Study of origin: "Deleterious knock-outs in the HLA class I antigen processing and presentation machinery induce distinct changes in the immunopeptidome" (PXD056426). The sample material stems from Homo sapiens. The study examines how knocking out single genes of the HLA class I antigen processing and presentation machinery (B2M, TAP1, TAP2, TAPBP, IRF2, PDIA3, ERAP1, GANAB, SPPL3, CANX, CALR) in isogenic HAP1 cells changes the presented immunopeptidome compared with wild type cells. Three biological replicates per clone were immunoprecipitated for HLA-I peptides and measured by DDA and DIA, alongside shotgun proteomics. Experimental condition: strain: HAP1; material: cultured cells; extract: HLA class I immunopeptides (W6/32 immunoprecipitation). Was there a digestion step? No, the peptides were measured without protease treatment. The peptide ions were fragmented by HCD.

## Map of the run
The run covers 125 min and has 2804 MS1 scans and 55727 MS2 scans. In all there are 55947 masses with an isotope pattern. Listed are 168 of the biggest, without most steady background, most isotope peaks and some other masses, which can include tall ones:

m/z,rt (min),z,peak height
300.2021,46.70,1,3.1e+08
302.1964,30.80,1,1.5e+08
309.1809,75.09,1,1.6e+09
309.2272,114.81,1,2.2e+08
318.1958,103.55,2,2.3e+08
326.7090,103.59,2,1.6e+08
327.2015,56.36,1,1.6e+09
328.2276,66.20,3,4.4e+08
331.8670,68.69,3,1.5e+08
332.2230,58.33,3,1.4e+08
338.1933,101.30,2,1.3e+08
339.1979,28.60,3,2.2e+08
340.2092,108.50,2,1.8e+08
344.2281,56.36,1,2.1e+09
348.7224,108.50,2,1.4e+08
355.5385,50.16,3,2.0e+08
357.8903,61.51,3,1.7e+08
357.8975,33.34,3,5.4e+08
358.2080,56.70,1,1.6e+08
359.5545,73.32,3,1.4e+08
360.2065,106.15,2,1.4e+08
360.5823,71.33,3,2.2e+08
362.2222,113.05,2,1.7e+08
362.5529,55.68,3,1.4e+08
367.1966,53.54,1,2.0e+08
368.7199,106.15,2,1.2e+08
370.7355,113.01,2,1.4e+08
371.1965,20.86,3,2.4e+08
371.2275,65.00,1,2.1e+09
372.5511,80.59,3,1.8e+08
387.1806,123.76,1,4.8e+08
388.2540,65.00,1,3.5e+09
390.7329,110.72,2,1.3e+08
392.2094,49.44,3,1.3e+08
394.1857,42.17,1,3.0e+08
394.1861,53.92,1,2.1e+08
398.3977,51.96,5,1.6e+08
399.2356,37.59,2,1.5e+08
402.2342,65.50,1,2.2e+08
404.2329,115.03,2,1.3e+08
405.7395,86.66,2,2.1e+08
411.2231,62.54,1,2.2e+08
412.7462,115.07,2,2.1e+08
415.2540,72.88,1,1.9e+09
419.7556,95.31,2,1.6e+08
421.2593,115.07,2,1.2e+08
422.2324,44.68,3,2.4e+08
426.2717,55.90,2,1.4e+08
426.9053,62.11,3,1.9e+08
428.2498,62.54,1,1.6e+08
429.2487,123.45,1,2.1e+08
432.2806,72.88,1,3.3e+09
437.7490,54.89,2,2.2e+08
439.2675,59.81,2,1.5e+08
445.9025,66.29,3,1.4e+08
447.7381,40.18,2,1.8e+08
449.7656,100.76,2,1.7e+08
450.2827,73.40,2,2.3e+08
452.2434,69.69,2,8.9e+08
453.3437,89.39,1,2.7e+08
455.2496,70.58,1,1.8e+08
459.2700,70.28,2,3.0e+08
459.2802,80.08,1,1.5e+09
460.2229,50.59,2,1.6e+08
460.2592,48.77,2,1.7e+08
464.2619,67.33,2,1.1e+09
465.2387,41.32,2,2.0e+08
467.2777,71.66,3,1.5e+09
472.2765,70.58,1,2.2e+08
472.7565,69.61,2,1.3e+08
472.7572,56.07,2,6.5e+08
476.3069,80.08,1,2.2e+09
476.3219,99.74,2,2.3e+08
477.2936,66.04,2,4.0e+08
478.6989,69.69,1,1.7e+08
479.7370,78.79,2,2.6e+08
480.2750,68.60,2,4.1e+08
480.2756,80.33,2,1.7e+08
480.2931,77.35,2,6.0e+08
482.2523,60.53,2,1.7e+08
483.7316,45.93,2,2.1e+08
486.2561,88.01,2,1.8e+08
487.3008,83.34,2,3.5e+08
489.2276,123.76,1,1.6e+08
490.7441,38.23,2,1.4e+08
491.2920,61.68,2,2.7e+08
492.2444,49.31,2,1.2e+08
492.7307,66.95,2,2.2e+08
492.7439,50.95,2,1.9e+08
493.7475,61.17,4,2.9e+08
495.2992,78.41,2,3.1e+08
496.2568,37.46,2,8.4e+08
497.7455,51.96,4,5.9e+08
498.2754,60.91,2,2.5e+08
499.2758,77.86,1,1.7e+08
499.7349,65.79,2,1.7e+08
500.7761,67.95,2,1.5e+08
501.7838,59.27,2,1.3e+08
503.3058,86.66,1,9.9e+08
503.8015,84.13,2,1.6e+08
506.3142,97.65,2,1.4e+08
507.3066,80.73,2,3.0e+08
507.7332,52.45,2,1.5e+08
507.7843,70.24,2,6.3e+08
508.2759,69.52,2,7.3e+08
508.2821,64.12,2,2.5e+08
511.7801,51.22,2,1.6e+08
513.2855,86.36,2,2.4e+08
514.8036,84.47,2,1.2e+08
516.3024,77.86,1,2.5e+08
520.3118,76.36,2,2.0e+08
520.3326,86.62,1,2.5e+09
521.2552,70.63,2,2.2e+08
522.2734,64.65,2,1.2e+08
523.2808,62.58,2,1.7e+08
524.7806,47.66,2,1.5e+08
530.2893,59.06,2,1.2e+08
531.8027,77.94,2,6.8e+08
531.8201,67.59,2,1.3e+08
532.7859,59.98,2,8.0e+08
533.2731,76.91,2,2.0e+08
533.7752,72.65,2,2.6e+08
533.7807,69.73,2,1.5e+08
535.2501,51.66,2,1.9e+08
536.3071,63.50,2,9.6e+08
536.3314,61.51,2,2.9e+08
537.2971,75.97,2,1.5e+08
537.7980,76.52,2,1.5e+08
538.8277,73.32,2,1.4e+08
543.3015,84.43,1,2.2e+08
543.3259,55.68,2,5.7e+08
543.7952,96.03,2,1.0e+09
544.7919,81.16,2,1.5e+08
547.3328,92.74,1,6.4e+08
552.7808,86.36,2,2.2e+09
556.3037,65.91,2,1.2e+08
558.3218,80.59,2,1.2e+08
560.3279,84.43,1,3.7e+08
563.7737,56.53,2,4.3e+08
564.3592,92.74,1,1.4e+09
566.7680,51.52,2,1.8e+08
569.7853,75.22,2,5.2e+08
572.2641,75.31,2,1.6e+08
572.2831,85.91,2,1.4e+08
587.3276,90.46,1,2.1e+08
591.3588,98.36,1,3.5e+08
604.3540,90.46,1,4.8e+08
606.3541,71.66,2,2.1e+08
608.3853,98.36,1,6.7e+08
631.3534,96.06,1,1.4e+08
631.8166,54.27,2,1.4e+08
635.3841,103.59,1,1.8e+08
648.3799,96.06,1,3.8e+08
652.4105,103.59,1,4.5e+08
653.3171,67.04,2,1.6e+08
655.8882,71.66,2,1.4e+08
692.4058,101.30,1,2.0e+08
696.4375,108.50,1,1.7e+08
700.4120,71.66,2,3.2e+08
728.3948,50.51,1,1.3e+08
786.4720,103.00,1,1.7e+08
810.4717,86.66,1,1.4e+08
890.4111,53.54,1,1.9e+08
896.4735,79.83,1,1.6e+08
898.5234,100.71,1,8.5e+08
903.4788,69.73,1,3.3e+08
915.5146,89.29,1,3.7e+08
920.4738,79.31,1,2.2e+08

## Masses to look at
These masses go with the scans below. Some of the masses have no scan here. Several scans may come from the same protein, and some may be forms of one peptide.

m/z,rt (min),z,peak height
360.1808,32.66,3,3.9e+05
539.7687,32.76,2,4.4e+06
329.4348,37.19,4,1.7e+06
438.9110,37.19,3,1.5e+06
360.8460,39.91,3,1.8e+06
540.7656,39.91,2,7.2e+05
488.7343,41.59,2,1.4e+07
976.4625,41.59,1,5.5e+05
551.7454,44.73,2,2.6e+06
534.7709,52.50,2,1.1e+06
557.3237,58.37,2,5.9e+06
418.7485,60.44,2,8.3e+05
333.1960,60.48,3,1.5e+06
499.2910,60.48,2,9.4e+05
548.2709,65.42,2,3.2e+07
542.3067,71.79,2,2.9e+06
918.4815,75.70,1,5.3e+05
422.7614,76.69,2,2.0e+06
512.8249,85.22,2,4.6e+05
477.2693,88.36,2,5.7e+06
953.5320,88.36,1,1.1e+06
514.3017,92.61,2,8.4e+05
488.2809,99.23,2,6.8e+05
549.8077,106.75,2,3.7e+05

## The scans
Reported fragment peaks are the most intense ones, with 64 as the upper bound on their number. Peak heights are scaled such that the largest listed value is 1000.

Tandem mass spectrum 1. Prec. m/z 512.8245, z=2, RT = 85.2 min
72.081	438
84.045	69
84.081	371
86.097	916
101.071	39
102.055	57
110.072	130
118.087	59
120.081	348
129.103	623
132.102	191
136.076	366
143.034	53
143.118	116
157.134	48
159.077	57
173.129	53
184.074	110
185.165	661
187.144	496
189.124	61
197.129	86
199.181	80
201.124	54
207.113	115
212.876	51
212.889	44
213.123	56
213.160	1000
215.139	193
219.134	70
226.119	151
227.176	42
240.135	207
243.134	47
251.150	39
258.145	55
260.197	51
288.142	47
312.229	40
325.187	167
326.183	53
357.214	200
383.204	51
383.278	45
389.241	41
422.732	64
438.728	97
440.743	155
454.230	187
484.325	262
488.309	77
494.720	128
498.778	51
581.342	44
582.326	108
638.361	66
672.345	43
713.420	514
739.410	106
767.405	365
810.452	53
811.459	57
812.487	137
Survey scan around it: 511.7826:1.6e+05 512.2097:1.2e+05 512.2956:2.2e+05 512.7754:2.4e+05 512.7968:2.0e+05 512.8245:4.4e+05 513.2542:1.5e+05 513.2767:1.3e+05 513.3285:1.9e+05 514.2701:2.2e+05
Peak labels: imm V 72.081 | imm E-H2O 84.045 | imm K-NH3 84.081 | imm L/I 86.097 | imm Q 101.071 | imm E 102.055 | y1+ 132.102 | a2+ 185.165 | b2+ 213.160 | y2+ 260.197 | b3+ 312.229 | int. VPQ 325.187 | y6++ 357.214 | y3+ 389.241 | int. PQVE 454.230 | y4+ 488.309 | int. PQVEK 582.326 | y6+ 713.420 | y7+ 812.487
Rank 1: VLVPQVEKI [strong, 85%]; or IVVPAGVELK [very weak, 15%]
Source protein: Protein HID1 (HID1, Q8IV36)

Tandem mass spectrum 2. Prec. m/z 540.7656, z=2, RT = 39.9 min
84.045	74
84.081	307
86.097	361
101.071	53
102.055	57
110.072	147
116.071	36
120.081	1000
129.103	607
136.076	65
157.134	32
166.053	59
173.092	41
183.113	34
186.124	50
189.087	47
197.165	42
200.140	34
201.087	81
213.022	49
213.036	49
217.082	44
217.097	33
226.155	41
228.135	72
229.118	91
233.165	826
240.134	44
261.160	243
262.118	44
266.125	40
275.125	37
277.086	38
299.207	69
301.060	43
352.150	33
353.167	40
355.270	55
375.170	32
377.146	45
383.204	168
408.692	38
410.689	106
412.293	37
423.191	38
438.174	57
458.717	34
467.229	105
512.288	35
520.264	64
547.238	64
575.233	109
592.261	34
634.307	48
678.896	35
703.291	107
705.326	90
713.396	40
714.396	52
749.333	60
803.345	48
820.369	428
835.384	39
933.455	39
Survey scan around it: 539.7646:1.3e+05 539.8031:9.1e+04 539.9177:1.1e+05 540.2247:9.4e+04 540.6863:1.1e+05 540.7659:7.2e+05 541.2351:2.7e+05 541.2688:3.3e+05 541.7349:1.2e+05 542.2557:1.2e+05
Peak labels: imm Q-NH3 84.045 | imm L/I 86.097 | imm Q 101.071 | imm H 110.072 | imm F 120.081 | y2-H2O+ 228.135 | y2-NH3+ 229.118 | a2+ 233.165 | b2+ 261.160 | int. HQ 266.125 | int. HH 275.125 | y6++ 375.170 | y3+ 383.204 | y7++ 410.689 | int. ADNH 438.174 | y8-NH3++ 458.717 | y8++ 467.229 | y4+ 520.264 | y5+ 634.307 | y6+ 749.333 | y7-NH3+ 803.345 | y7+ 820.369 | b7+ 835.384 | y8+ 933.455
Rank 1: FLADNHHQV [very strong, 99%]
Source protein: Serine-protein kinase ATM (ATM, Q13315)

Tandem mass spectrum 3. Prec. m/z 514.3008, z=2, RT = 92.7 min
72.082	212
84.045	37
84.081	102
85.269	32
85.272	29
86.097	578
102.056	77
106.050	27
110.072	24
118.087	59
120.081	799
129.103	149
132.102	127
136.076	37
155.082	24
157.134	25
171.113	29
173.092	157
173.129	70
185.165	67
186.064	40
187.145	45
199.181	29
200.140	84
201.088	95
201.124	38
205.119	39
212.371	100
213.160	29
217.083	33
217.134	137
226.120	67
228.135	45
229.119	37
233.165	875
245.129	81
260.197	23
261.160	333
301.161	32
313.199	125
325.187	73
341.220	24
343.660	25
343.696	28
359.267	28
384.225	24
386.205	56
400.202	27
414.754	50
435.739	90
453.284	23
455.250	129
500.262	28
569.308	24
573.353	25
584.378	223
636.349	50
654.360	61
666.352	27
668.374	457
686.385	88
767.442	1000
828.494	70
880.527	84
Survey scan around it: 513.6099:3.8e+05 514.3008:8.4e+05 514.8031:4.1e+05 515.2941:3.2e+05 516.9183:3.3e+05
Peak labels: imm V 72.082 | imm E-H2O 84.045 | imm L/I 86.097 | imm E 102.056 | imm F 120.081 | y1+ 132.102 | int. LV-CO 185.165 | int. LV 213.160 | a2+ 233.165 | b2+ 261.160 | int. VGR 313.199 | y4+ 455.250 | b5+ 573.353 | y6+ 668.374 | y8+ 880.527
Rank 1: FLVGRPPEL [very strong, 99%]
Source protein: L-fucose kinase (FCSK, Q8N0W3)

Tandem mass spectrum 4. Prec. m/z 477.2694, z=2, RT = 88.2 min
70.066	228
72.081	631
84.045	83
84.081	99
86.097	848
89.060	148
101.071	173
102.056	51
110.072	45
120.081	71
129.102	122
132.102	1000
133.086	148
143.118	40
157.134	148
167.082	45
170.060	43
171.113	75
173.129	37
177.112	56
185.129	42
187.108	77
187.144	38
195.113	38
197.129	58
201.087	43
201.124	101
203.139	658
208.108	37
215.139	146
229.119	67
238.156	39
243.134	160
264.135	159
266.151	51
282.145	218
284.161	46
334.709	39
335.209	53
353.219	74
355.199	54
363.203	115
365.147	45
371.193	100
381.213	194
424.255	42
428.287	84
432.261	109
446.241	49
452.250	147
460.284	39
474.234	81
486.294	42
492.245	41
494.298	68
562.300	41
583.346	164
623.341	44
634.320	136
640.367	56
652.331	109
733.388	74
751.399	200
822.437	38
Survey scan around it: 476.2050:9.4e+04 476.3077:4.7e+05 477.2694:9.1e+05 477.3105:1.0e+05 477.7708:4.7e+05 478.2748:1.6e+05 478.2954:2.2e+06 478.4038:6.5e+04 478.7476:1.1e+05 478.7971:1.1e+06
Peak labels: imm P 70.066 | imm V 72.081 | imm E-H2O 84.045 | imm L/I 86.097 | imm Q 101.071 | imm E 102.056 | y1+ 132.102 | int. VA-CO 143.118 | int. VA 171.113 | y2-H2O+ 185.129 | int. SV 187.108 | int. PP 195.113 | y2+ 203.139 | a2+ 215.139 | b2+ 243.134 | int. PPS-H2O 264.135 | int. PSV-H2O 266.151 | int. PPS 282.145 | int. PSV 284.161 | int. PSVA 355.199 | b3+ 371.193 | int. PPSV 381.213 | int. PPSVA 452.250 | y5+ 486.294 | y6+ 583.346 | b6-H2O+ 634.320 | b6+ 652.331 | b7-H2O+ 733.388 | b7+ 751.399 | b8+ 822.437
Rank 1: LEQPPSVAL [very strong, 99%]
Source protein: Nuclear factor of activated T-cells, cytoplasmic 1 (NFATC1, O95644)

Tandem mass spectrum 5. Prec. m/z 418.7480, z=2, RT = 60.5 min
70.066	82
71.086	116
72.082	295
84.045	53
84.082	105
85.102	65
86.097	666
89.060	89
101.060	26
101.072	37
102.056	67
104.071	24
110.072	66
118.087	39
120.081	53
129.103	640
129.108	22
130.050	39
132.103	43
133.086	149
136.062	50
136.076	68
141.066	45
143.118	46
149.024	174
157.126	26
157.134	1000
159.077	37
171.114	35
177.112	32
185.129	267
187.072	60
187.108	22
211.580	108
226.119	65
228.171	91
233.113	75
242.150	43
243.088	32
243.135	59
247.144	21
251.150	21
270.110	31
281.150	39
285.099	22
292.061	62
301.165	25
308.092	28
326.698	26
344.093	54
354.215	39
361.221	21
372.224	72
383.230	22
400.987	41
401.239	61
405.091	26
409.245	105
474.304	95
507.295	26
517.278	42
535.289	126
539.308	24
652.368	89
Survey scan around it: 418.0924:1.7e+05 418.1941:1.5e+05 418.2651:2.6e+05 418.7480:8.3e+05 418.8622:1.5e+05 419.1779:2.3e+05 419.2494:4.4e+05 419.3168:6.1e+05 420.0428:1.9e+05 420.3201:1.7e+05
Peak labels: imm V 72.082 | imm K-NH3 84.082 | imm L/I 86.097 | y1+ 118.087 | imm Y 136.076 | int. LG-CO 143.118 | a2+ 157.134 | int. LG 171.114 | b2+ 185.129 | int. SV 187.108 | int. VK 228.171 | b3+ 242.150 | y2+ 281.150 | int. GSVK 372.224 | y7++ 383.230 | y3+ 409.245 | y6+ 652.368
Rank 1: ALGSVKYV [moderate, 80%]
Source protein: Little elongation complex subunit 2 (ICE2, Q659A1), if the peptide is right

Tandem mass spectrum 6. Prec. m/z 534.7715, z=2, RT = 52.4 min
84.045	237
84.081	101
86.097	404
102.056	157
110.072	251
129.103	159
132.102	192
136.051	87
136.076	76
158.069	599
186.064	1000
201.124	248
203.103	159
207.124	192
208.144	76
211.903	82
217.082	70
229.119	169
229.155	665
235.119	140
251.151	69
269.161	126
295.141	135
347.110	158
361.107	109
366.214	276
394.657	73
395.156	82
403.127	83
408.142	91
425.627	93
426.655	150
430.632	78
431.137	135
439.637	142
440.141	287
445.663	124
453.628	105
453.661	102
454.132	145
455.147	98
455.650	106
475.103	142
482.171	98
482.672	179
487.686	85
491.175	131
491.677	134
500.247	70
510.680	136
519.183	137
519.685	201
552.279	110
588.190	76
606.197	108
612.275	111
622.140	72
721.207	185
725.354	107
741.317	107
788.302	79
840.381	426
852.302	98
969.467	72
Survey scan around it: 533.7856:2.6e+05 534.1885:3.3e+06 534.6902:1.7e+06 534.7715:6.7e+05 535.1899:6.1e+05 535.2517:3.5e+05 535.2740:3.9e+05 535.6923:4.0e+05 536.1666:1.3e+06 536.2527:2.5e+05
Peak labels: imm E-H2O 84.045 | imm L/I 86.097 | imm E 102.056 | y1+ 132.102 | a2+ 201.124 | b2+ 229.119 | y2+ 229.155 | b4+ 500.247 | b6+ 725.354 | b7+ 840.381 | y8+ 969.467
Rank 1: VEDRPQDPL [very strong, 99%]
Source protein: Microtubule organization protein AKNA (AKNA, Q7Z591)

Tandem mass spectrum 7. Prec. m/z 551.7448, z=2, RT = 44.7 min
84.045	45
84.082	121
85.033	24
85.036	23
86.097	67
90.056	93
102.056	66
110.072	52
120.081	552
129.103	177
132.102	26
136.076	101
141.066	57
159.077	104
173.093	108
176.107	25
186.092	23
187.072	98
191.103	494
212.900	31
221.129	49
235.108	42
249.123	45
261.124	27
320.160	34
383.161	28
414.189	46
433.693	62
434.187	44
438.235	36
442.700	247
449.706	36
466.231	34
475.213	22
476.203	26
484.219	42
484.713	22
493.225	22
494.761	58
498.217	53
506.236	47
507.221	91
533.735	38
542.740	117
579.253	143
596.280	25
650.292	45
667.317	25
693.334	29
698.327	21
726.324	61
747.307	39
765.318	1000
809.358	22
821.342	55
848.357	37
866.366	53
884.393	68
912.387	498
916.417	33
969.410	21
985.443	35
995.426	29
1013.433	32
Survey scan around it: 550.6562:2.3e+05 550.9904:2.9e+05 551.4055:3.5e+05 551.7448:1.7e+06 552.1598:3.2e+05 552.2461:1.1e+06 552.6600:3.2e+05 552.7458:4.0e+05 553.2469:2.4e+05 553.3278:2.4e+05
Peak labels: imm E-H2O 84.045 | y1+ 90.056 | imm E 102.056 | imm F 120.081 | imm Y 136.076 | a2+ 159.077 | y2-H2O+ 173.093 | b2+ 187.072 | y2+ 191.103 | int. FT-CO 221.129 | int. FT 249.123 | y3-H2O+ 320.160 | b7++ 383.161 | y8-H2O++ 449.706 | b9-H2O++ 498.217 | b4+ 506.236 | b9++ 507.221 | parent-H2O++ 542.740 | b6+ 650.292 | b7-H2O+ 747.307 | b7+ 765.318 | a8+ 884.393 | b8+ 912.387 | y8+ 916.417 | a9+ 985.443 | b9-H2O+ 995.426 | b9+ 1013.433
Rank 1: GEYRGSDFTA [very strong, 99%]
Source protein: Mitochondrial import receptor subunit TOM40 homolog (TOMM40, O96008)

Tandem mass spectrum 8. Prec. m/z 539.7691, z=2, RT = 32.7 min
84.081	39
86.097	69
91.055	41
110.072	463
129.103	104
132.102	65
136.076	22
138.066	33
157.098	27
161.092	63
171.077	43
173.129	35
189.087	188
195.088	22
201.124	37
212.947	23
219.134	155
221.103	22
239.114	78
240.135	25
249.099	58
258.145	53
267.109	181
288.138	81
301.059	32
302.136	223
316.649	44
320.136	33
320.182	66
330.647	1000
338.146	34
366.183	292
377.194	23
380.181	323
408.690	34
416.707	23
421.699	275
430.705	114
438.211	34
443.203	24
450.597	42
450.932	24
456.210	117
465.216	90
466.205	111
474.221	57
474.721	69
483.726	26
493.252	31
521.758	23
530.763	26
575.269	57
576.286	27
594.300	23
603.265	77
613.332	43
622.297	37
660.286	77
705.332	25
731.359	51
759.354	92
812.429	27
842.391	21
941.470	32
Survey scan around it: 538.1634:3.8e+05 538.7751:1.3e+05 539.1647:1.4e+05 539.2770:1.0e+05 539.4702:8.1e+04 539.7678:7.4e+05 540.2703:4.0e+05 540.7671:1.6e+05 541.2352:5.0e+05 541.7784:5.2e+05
Peak labels: imm L/I 86.097 | imm H 110.072 | int. GV-CO 129.103 | y1+ 132.102 | int. GV 157.098 | int. TS-CO 161.092 | int. TS-H2O 171.077 | int. TS 189.087 | int. HG 195.088 | y2-H2O+ 201.124 | y2+ 219.134 | a2+ 239.114 | int. GVT-H2O 240.135 | b2-H2O+ 249.099 | int. GVT 258.145 | b2+ 267.109 | b5++ 302.136 | b3-H2O+ 320.136 | y3+ 320.182 | b6++ 330.647 | b3+ 338.146 | b7++ 380.181 | b8-H2O++ 421.699 | b8++ 430.705 | a4+ 438.211 | b9-H2O++ 465.216 | b4+ 466.205 | b9++ 474.221 | parent-H2O++ 530.763 | a5+ 575.269 | b5+ 603.265 | y6+ 613.332 | b6+ 660.286 | a7+ 731.359 | b7+ 759.354 | y8+ 812.429 | b8-H2O+ 842.391 | y9+ 941.470
Rank 1: HEAQHGVTSL [very strong, 99%]
Source protein: POZ-, AT hook-, and zinc finger-containing protein 1 (PATZ1, Q9HBE1)

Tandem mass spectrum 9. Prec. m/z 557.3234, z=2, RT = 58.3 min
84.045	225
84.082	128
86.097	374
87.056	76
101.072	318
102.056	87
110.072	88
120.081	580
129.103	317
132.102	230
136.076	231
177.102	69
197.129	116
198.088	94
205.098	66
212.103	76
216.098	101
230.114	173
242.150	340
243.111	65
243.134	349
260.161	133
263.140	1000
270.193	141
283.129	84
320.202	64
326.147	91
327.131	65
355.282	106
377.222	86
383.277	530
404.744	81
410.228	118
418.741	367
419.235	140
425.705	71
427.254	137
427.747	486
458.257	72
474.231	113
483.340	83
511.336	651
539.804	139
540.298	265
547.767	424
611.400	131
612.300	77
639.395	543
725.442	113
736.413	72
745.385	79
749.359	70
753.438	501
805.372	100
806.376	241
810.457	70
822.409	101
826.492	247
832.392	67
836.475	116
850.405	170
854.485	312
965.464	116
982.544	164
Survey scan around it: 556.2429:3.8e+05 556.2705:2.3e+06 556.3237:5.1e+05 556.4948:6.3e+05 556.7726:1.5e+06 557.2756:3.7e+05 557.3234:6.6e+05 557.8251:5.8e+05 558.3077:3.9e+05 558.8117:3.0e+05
Peak labels: imm Q-NH3 84.045 | imm L/I 86.097 | imm N 87.056 | imm Q 101.072 | y1+ 132.102 | int. NT-H2O 198.088 | int. TQ-H2O 212.103 | int. NT 216.098 | int. TQ 230.114 | y2-H2O+ 242.150 | int. QN 243.111 | y2-NH3+ 243.134 | y2+ 260.161 | b2+ 270.193 | b5++ 320.202 | a3+ 355.282 | b6++ 377.222 | b3+ 383.277 | b7-H2O++ 418.741 | b7-NH3++ 419.235 | b7++ 427.747 | a4+ 483.340 | b4+ 511.336 | a5+ 611.400 | b5+ 639.395 | a6+ 725.442 | b6-NH3+ 736.413 | b6+ 753.438 | a7+ 826.492 | b7-H2O+ 836.475 | b7+ 854.485 | b8+ 982.544
Rank 1: RLLQQNTQL [very strong, 99%]
Source protein: Transcription factor AP-4 (TFAP4, Q01664)

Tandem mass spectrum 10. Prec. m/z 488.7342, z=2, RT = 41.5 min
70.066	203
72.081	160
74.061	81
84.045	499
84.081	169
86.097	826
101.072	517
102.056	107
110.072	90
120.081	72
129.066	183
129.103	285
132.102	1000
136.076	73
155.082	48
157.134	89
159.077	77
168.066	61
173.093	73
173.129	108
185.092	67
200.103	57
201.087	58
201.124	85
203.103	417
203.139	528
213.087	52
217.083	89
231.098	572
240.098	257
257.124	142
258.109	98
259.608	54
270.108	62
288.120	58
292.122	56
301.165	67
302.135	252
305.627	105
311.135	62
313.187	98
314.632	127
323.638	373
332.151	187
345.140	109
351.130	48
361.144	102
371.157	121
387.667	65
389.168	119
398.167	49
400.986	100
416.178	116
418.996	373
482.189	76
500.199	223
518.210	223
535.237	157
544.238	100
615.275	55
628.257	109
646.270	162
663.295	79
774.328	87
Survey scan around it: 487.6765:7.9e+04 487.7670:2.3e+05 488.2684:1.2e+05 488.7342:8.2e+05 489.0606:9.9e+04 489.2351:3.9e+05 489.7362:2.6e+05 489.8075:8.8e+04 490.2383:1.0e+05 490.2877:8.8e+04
Peak labels: a1+ 74.061 | imm E-H2O 84.045 | imm L/I 86.097 | imm Q 101.072 | imm E 102.056 | y1+ 132.102 | int. AS 159.077 | int. EA-CO 173.093 | int. QA 200.103 | int. EA 201.087 | a2+ 203.103 | y2+ 203.139 | b2-H2O+ 213.087 | int. SE 217.083 | b2+ 231.098 | int. EQ-H2O 240.098 | int. QQ 257.124 | int. EQ 258.109 | int. EAS-H2O 270.108 | int. EAS 288.120 | b3+ 302.135 | y3-H2O+ 313.187 | int. SEQ 345.140 | b4-H2O+ 371.157 | b4+ 389.168 | int. ASEQ 416.178 | b5-H2O+ 500.199 | b5+ 518.210 | b6-H2O+ 628.257 | b6+ 646.270 | b7+ 774.328
Rank 1: TEASEQQAL [very strong, 99%]
Source protein: Nucleoporin NUP188 (NUP188, Q5SRE5)

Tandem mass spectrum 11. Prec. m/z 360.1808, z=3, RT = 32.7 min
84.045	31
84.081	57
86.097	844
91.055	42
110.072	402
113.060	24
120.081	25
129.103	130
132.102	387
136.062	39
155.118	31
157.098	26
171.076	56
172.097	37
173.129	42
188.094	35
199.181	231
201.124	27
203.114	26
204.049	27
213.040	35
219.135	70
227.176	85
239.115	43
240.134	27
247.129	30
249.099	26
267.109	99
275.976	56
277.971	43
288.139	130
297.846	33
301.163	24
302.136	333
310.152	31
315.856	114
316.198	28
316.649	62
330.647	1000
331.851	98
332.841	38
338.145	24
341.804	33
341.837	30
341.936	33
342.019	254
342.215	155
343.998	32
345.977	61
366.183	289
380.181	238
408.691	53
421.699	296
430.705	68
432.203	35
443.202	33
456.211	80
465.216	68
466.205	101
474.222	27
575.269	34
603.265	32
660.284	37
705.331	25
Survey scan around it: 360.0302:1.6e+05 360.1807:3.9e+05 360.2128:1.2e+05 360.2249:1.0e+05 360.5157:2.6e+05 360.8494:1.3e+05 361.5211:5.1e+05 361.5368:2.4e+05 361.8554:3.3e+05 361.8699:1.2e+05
Same neutral mass as scan 8, in a different charge state and at about the same time. The peaks in common include that scan's b5++, b6+, b6++, b7++, b8++, b9++, y1+ and y2+.
Peak labels: imm E-H2O 84.045 | imm L/I 86.097 | imm H 110.072 | int. GV-CO 129.103 | y1+ 132.102 | int. GV 157.098 | y2-H2O+ 201.124 | y2+ 219.135 | a2+ 239.115 | b2-H2O+ 249.099 | b2+ 267.109 | b5++ 302.136 | a3+ 310.152 | b6++ 330.647 | b3+ 338.145 | b7++ 380.181 | b8-H2O++ 421.699 | b8++ 430.705 | b9-H2O++ 465.216 | b4+ 466.205 | b9++ 474.222 | a5+ 575.269 | b5+ 603.265 | b6+ 660.284
Rank 1: HEAQHGVTSL [very strong, 99%]
Source protein: POZ-, AT hook-, and zinc finger-containing protein 1 (PATZ1, Q9HBE1)

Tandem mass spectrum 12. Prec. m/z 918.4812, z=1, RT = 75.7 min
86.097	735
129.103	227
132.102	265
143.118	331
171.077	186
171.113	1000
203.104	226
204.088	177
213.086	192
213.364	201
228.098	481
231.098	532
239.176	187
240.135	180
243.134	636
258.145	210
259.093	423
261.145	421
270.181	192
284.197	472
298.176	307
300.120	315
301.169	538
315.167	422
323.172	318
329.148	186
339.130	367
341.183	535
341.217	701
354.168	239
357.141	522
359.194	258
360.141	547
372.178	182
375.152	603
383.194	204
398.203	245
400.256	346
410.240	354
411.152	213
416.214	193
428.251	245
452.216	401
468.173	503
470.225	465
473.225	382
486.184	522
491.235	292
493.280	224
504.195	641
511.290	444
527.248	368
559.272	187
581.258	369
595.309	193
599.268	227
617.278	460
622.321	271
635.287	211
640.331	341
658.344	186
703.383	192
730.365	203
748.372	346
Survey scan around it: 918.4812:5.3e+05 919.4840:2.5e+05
Peak labels: imm L/I 86.097 | y1+ 132.102 | a2+ 143.118 | b2+ 171.113 | int. IGS-H2O 240.135 | y2-H2O+ 243.134 | int. IGS 258.145 | y2+ 261.145 | int. VIG 270.181 | b3+ 284.197 | b4+ 341.217 | int. IGST 359.194 | int. TEE 360.141 | y3-H2O+ 372.178 | int. GSTE 375.152 | a5+ 400.256 | b5-H2O+ 410.240 | b5+ 428.251 | y4-H2O+ 473.225 | y4+ 491.235 | b6-H2O+ 511.290 | y6-H2O+ 617.278 | y6+ 635.287 | b7-H2O+ 640.331 | b7+ 658.344 | y7-H2O+ 730.365 | y7+ 748.372
Rank 1: AVIGSTEEL [very strong, 99%]
Source protein: Septin-6 (SEPTIN6, Q14141)

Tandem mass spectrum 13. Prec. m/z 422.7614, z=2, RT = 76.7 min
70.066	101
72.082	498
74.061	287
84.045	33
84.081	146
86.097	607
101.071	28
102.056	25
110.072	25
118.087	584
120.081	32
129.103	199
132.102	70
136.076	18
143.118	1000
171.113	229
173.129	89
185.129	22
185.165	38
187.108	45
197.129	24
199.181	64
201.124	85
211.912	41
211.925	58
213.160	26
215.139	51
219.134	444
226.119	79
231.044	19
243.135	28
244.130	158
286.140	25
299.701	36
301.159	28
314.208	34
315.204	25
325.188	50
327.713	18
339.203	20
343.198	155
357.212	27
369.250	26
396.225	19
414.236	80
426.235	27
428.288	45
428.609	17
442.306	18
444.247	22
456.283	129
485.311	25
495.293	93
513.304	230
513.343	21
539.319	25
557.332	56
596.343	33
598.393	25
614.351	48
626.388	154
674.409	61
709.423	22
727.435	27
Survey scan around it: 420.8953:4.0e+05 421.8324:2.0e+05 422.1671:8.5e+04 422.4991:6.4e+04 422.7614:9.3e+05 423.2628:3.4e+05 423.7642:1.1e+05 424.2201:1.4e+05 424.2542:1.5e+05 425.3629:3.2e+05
Peak labels: imm V 72.082 | imm T 74.061 | imm K-NH3 84.081 | imm L/I 86.097 | y1+ 118.087 | a2+ 143.118 | b2+ 171.113 | int. VI-CO 185.165 | int. IT-H2O 197.129 | y2-H2O+ 201.124 | int. VI 213.160 | int. IT 215.139 | y2+ 219.134 | int. DK 244.130 | b3+ 286.140 | y3-H2O+ 314.208 | int. DKV 343.198 | int. LDK 357.212 | b4-H2O+ 396.225 | b4+ 414.236 | int. KVIT 442.306 | int. LDKV 456.283 | a5+ 485.311 | b5-H2O+ 495.293 | b5+ 513.304 | a6+ 598.393 | b6+ 626.388 | y6+ 674.409 | b7-H2O+ 709.423 | b7+ 727.435
Rank 1: GLDKVITV [very strong, 99%]
Source protein: Maternal embryonic leucine zipper kinase (MELK, Q14680)

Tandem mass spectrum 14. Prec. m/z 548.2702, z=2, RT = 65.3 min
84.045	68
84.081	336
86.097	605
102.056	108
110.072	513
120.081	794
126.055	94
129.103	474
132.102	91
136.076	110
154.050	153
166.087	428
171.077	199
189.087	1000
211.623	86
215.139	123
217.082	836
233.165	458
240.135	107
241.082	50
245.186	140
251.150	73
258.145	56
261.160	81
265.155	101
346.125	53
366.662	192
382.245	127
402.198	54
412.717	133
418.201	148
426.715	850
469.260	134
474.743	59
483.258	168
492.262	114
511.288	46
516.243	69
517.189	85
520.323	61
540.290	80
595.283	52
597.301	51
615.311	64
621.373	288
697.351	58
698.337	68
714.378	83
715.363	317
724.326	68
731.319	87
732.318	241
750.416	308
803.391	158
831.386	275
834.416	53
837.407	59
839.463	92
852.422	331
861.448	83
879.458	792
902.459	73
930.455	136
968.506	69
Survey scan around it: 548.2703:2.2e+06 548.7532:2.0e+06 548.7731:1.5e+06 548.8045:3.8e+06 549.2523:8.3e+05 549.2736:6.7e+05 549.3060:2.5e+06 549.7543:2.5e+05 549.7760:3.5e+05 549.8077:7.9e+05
Peak labels: imm E-H2O 84.045 | imm E 102.056 | imm F 120.081 | y1+ 166.087 | a2+ 189.087 | b2+ 217.082 | y2+ 265.155 | b3+ 346.125 | b6++ 366.662 | int. EETR 516.243 | y4+ 520.323 | y5+ 621.373 | b6+ 732.318 | y6+ 750.416 | a7+ 803.391 | b7+ 831.386 | y7-H2O+ 861.448 | y7+ 879.458 | a8+ 902.459 | b8+ 930.455
Rank 1: SEEETRVVF [very strong, 99%]
Source protein: Maternal embryonic leucine zipper kinase (MELK, Q14680)
Looks chimeric with: KENTIEHLL, charge 2, m/z 548.80; its peaks: y1+ 132.102 | y2+ 245.186 | b2+ 258.145 | y3+ 382.245 | y4+ 511.288 | b6+ 715.363 | y7+ 839.463 | b7+ 852.422 | y8+ 968.506

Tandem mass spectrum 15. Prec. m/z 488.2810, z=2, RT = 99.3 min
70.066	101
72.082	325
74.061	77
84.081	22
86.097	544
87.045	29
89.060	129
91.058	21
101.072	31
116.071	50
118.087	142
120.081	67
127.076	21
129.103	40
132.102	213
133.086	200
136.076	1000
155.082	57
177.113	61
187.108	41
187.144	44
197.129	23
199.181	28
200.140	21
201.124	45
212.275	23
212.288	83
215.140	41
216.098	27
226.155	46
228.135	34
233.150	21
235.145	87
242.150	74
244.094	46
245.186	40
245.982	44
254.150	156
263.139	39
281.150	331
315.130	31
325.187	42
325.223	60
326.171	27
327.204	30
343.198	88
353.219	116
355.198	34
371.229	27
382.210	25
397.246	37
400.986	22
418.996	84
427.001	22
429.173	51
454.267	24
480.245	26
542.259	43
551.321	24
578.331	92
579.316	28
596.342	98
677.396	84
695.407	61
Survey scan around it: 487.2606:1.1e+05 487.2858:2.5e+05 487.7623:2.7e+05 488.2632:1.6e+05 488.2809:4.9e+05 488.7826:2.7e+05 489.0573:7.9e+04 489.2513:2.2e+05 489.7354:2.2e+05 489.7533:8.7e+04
Peak labels: imm P 70.066 | imm V 72.082 | imm T 74.061 | imm L/I 86.097 | a1+ 101.072 | y1+ 118.087 | imm Y 136.076 | int. PG 155.082 | int. LT-CO 187.144 | int. LT-H2O 197.129 | int. LT 215.140 | b2+ 242.150 | int. PGV 254.150 | y2-H2O+ 263.139 | y2+ 281.150 | b3-H2O+ 325.187 | b3-NH3+ 326.171 | b3+ 343.198 | int. PGVV 353.219 | int. TPGV 355.198 | b5-NH3+ 480.245 | b6-H2O+ 578.331 | b6-NH3+ 579.316 | b6+ 596.342 | b7-H2O+ 677.396 | b7+ 695.407
Rank 1: QLTPGVVYV [very strong, 99%]
Source protein: MKI67 FHA domain-interacting nucleolar phosphoprotein (NIFK, Q9BYG3)

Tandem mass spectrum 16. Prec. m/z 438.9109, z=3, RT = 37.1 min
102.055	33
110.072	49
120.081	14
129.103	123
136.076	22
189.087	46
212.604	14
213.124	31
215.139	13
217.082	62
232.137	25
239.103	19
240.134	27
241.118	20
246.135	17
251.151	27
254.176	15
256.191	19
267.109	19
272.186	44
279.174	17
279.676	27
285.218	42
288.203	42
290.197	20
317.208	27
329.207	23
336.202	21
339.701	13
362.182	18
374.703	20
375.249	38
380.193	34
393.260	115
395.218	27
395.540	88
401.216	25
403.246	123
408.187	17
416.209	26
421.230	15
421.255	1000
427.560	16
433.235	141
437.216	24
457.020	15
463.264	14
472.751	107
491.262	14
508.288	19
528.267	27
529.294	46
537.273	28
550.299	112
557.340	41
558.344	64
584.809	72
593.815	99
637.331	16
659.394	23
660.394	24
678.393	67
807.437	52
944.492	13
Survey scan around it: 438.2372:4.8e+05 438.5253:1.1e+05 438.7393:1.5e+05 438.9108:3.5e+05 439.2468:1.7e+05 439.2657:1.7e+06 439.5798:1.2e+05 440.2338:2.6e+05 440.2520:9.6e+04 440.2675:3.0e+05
Peak labels: imm E 102.055 | imm H 110.072 | imm F 120.081 | b2-H2O+ 240.134 | b2-NH3+ 241.118 | b4-NH3++ 246.135 | y2+ 288.203 | y5++ 339.701 | int. ELH-H2O 362.182 | b6-NH3++ 374.703 | int. ELH 380.193 | y6-H2O++ 395.218 | parent-NH3+++ 433.235 | y7++ 472.751 | b4-NH3+ 491.262 | b4+ 508.288 | y8++ 529.294 | y4+ 550.299 | y9-H2O++ 584.809 | y9++ 593.815 | b5+ 637.331 | y5+ 678.393 | y6+ 807.437 | y7+ 944.492
Rank 1: KELHEKFDRL [very strong, 99%]
Source protein: Septin-6 (SEPTIN6, Q14141)

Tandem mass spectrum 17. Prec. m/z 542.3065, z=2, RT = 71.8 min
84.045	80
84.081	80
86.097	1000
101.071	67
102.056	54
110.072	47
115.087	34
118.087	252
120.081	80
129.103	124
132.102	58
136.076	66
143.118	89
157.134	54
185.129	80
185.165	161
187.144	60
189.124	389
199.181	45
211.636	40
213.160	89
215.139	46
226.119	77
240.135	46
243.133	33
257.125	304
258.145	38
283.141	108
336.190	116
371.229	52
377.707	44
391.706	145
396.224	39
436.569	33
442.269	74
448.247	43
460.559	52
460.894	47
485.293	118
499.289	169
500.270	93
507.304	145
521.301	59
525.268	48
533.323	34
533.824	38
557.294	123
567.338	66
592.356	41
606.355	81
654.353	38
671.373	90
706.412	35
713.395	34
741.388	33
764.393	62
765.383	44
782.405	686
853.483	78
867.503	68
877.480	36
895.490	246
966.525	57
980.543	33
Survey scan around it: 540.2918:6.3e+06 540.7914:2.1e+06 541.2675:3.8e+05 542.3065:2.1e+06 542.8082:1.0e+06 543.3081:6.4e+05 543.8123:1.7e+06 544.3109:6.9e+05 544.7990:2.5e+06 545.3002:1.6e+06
Peak labels: imm E-H2O 84.045 | imm K-NH3 84.081 | imm L/I 86.097 | imm Q 101.071 | imm E 102.056 | y1+ 118.087 | int. IA-CO 157.134 | int. IA 185.129 | y2+ 189.124 | int. EL-CO 215.139 | int. PQ 226.119 | b2-H2O+ 240.135 | int. EL 243.133 | b2+ 258.145 | int. GPQ 283.141 | b3+ 371.229 | b7++ 391.706 | int. GPQI 396.224 | b8++ 448.247 | b4+ 500.270 | b5+ 557.294 | b6+ 654.353 | b7-H2O+ 764.393 | b7-NH3+ 765.383 | b7+ 782.405 | b8-H2O+ 877.480 | b8+ 895.490 | b9+ 966.525
Rank 1: KELEGPQIAV [very strong, 99%]
Source protein: ADP-ribosylation factor-binding protein GGA3 (GGA3, Q9NZ52)

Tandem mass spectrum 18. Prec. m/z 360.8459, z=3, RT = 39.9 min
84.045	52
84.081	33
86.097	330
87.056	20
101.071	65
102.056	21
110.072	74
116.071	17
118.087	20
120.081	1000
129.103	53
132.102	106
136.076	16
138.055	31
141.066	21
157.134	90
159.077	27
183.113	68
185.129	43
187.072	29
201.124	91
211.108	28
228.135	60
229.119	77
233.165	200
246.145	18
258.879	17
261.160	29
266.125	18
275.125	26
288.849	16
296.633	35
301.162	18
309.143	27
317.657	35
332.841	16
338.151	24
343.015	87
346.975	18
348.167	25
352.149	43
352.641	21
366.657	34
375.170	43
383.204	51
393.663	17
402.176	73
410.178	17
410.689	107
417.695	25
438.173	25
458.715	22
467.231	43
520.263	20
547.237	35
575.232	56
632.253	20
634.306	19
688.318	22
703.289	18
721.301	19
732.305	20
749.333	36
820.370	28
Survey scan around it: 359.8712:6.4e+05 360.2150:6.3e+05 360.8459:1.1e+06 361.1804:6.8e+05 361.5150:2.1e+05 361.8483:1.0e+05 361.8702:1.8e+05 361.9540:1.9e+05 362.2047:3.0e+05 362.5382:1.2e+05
The same neutral mass as scan 2, at another charge and at about the same time. Shared peaks include scan 2's y3+, y4+, y5+, y6+, y6++, y7+, y7++ and y8++.
Peak labels: imm Q-NH3 84.045 | imm L/I 86.097 | imm N 87.056 | imm Q 101.071 | imm H 110.072 | y1+ 118.087 | imm F 120.081 | int. LA-CO 157.134 | int. AD-CO 159.077 | int. LA 185.129 | int. AD 187.072 | y2-H2O+ 228.135 | y2-NH3+ 229.119 | a2+ 233.165 | y2+ 246.145 | b2+ 261.160 | int. HQ 266.125 | int. HH 275.125 | y5-NH3++ 309.143 | y5++ 317.657 | y6-NH3++ 366.657 | y6++ 375.170 | y3+ 383.204 | y7-NH3++ 402.176 | y7++ 410.689 | int. ADNH 438.173 | y8-NH3++ 458.715 | y8++ 467.231 | y4+ 520.263 | y5+ 634.306 | y6-NH3+ 732.305 | y6+ 749.333 | y7+ 820.370
Rank 1: FLADNHHQV [very strong, 99%]
Source protein: Serine-protein kinase ATM (ATM, Q13315)

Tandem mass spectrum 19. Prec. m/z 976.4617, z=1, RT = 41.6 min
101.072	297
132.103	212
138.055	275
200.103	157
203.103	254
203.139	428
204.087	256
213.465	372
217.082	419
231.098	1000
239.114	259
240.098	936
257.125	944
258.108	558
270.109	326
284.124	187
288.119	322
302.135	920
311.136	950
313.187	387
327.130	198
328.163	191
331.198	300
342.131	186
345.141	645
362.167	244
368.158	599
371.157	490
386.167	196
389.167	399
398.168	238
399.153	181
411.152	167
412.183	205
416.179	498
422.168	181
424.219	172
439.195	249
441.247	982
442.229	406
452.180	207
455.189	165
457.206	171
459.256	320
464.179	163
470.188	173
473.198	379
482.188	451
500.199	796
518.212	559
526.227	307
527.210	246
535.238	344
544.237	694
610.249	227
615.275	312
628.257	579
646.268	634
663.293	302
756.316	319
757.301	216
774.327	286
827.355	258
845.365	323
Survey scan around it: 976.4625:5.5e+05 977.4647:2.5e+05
The same neutral mass as scan 10, at another charge and at about the same time. The peaks in common include scan 10's b2+, b3+, b4+, b5+, b6+, b7+, y1+ and y2+.
Peak labels: imm Q 101.072 | y1+ 132.103 | a2+ 203.103 | y2+ 203.139 | b2+ 231.098 | int. EAS-H2O 270.109 | int. EAS 288.119 | b3+ 302.135 | y3-H2O+ 313.187 | int. SEQ-H2O 327.130 | int. QQA 328.163 | y3+ 331.198 | int. SEQ 345.141 | int. EQQ-H2O 368.158 | b4-H2O+ 371.157 | int. EQQ 386.167 | b4+ 389.167 | int. ASEQ 416.179 | y4-H2O+ 441.247 | y4-NH3+ 442.229 | int. EQQA 457.206 | y4+ 459.256 | int. SEQQ 473.198 | b5-H2O+ 500.199 | b5+ 518.212 | b6-H2O+ 628.257 | b6+ 646.268 | b7-H2O+ 756.316 | b7-NH3+ 757.301 | b7+ 774.327 | b8-H2O+ 827.355 | b8+ 845.365
Rank 1: TEASEQQAL [very strong, 99%]
Source protein: Nucleoporin NUP188 (NUP188, Q5SRE5)

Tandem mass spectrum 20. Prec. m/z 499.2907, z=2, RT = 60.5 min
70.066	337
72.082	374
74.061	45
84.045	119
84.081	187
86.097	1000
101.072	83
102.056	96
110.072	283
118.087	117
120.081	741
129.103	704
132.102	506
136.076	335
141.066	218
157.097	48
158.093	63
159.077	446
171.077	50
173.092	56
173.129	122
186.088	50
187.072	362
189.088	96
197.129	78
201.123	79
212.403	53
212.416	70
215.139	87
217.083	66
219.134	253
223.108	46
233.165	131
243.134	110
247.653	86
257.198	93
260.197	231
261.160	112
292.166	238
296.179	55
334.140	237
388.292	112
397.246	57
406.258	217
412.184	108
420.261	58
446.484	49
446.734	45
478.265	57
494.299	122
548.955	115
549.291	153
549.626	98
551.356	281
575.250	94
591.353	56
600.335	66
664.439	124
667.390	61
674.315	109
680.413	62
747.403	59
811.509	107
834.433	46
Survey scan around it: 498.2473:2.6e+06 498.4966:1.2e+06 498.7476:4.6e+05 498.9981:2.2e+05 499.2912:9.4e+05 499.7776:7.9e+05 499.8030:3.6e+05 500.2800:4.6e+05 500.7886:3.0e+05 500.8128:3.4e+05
Peak labels: imm E-H2O 84.045 | imm K-NH3 84.081 | imm L/I 86.097 | imm E 102.056 | imm F 120.081 | y1+ 132.102 | imm Y 136.076 | a2+ 159.077 | b2+ 187.072 | int. FL-CO 233.165 | int. KK 257.198 | y2+ 260.197 | int. FL 261.160 | int. YK 292.166 | b3+ 334.140 | y3+ 388.292 | y6++ 406.258 | int. YKK 420.261 | y4+ 551.356 | y5+ 664.439 | y6+ 811.509
Rank 1: GEFLYKKL [very strong, 99%]
Source protein: Cohesin subunit SA-2 (STAG2, Q8N3U4)

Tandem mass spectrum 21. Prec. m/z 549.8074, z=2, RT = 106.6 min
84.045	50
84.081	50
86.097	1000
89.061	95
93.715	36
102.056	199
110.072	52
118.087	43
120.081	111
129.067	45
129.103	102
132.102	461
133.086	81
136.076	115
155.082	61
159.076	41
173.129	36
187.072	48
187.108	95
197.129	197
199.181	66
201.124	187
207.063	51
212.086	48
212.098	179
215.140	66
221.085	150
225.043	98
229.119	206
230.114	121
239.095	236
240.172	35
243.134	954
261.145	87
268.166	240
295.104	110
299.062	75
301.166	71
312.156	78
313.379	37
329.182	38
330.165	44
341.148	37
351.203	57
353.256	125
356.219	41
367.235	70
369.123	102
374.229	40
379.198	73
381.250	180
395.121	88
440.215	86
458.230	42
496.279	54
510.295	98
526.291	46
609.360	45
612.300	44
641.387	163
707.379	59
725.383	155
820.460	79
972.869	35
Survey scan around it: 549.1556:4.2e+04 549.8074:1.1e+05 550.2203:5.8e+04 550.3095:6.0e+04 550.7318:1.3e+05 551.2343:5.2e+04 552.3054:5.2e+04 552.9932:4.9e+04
Peak labels: imm E-H2O 84.045 | imm L/I 86.097 | imm E 102.056 | y1+ 132.102 | int. PG 155.082 | a2+ 201.124 | b2+ 229.119 | int. TQ 230.114 | y2-H2O+ 243.134 | y2+ 261.145 | int. PGL 268.166 | b3-H2O+ 312.156 | b3+ 330.165 | y3-H2O+ 356.219 | y3+ 374.229 | int. PGLI 381.250 | b4-H2O+ 440.215 | b4+ 458.230 | int. PGLIE 510.295 | b6+ 612.300 | y6+ 641.387 | b7-H2O+ 707.379 | b7+ 725.383 | b8-H2O+ 820.460
Rank 1: VETQPGLIEL [very strong, 99%]
Source protein: Nucleoporin NUP188 (NUP188, Q5SRE5)

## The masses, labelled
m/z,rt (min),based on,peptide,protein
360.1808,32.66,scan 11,HEAQHGVTSL,PATZ1
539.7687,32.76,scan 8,HEAQHGVTSL,PATZ1
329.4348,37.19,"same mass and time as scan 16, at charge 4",KELHEKFDRL,SEPTIN6
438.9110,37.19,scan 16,KELHEKFDRL,SEPTIN6
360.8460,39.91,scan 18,FLADNHHQV,ATM
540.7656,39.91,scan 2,FLADNHHQV,ATM
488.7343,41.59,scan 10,TEASEQQAL,NUP188
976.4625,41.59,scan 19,TEASEQQAL,NUP188
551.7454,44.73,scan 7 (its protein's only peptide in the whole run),GEYRGSDFTA,TOMM40 (rests on one peptide)
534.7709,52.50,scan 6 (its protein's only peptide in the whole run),VEDRPQDPL,AKNA (rests on one peptide)
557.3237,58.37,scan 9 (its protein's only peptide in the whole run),RLLQQNTQL,TFAP4 (rests on one peptide)
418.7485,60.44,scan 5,ALGSVKYV (uncertain),"ICE2, if the peptide is right"
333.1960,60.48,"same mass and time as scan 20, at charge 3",GEFLYKKL,STAG2
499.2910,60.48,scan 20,GEFLYKKL,STAG2
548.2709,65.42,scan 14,SEEETRVVF,MELK
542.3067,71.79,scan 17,KELEGPQIAV,GGA3
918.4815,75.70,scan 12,AVIGSTEEL,SEPTIN6
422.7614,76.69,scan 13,GLDKVITV,MELK
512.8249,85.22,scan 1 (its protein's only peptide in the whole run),VLVPQVEKI,HID1 (rests on one peptide)
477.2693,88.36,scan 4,LEQPPSVAL,NFATC1
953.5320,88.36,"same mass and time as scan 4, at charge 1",LEQPPSVAL,NFATC1
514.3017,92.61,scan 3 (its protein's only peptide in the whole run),FLVGRPPEL,FCSK (rests on one peptide)
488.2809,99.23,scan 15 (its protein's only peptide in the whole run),QLTPGVVYV,NIFK (rests on one peptide)
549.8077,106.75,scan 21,VETQPGLIEL,NUP188

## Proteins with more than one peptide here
- Scans 10, 19 and 21: 2 peptides of Nucleoporin NUP188 (NUP188, Q5SRE5). These scans cover residues 926-935 and 1539-1547 of its 1749 residues.
- Scans 12 and 16: 2 peptides of Septin-6 (SEPTIN6, Q14141). These scans cover residues 236-244 and 362-371 of its 434 residues.
- Scans 13 and 14: 2 peptides of Maternal embryonic leucine zipper kinase (MELK, Q14680). These scans cover residues 105-113 and 533-540 of its 651 residues.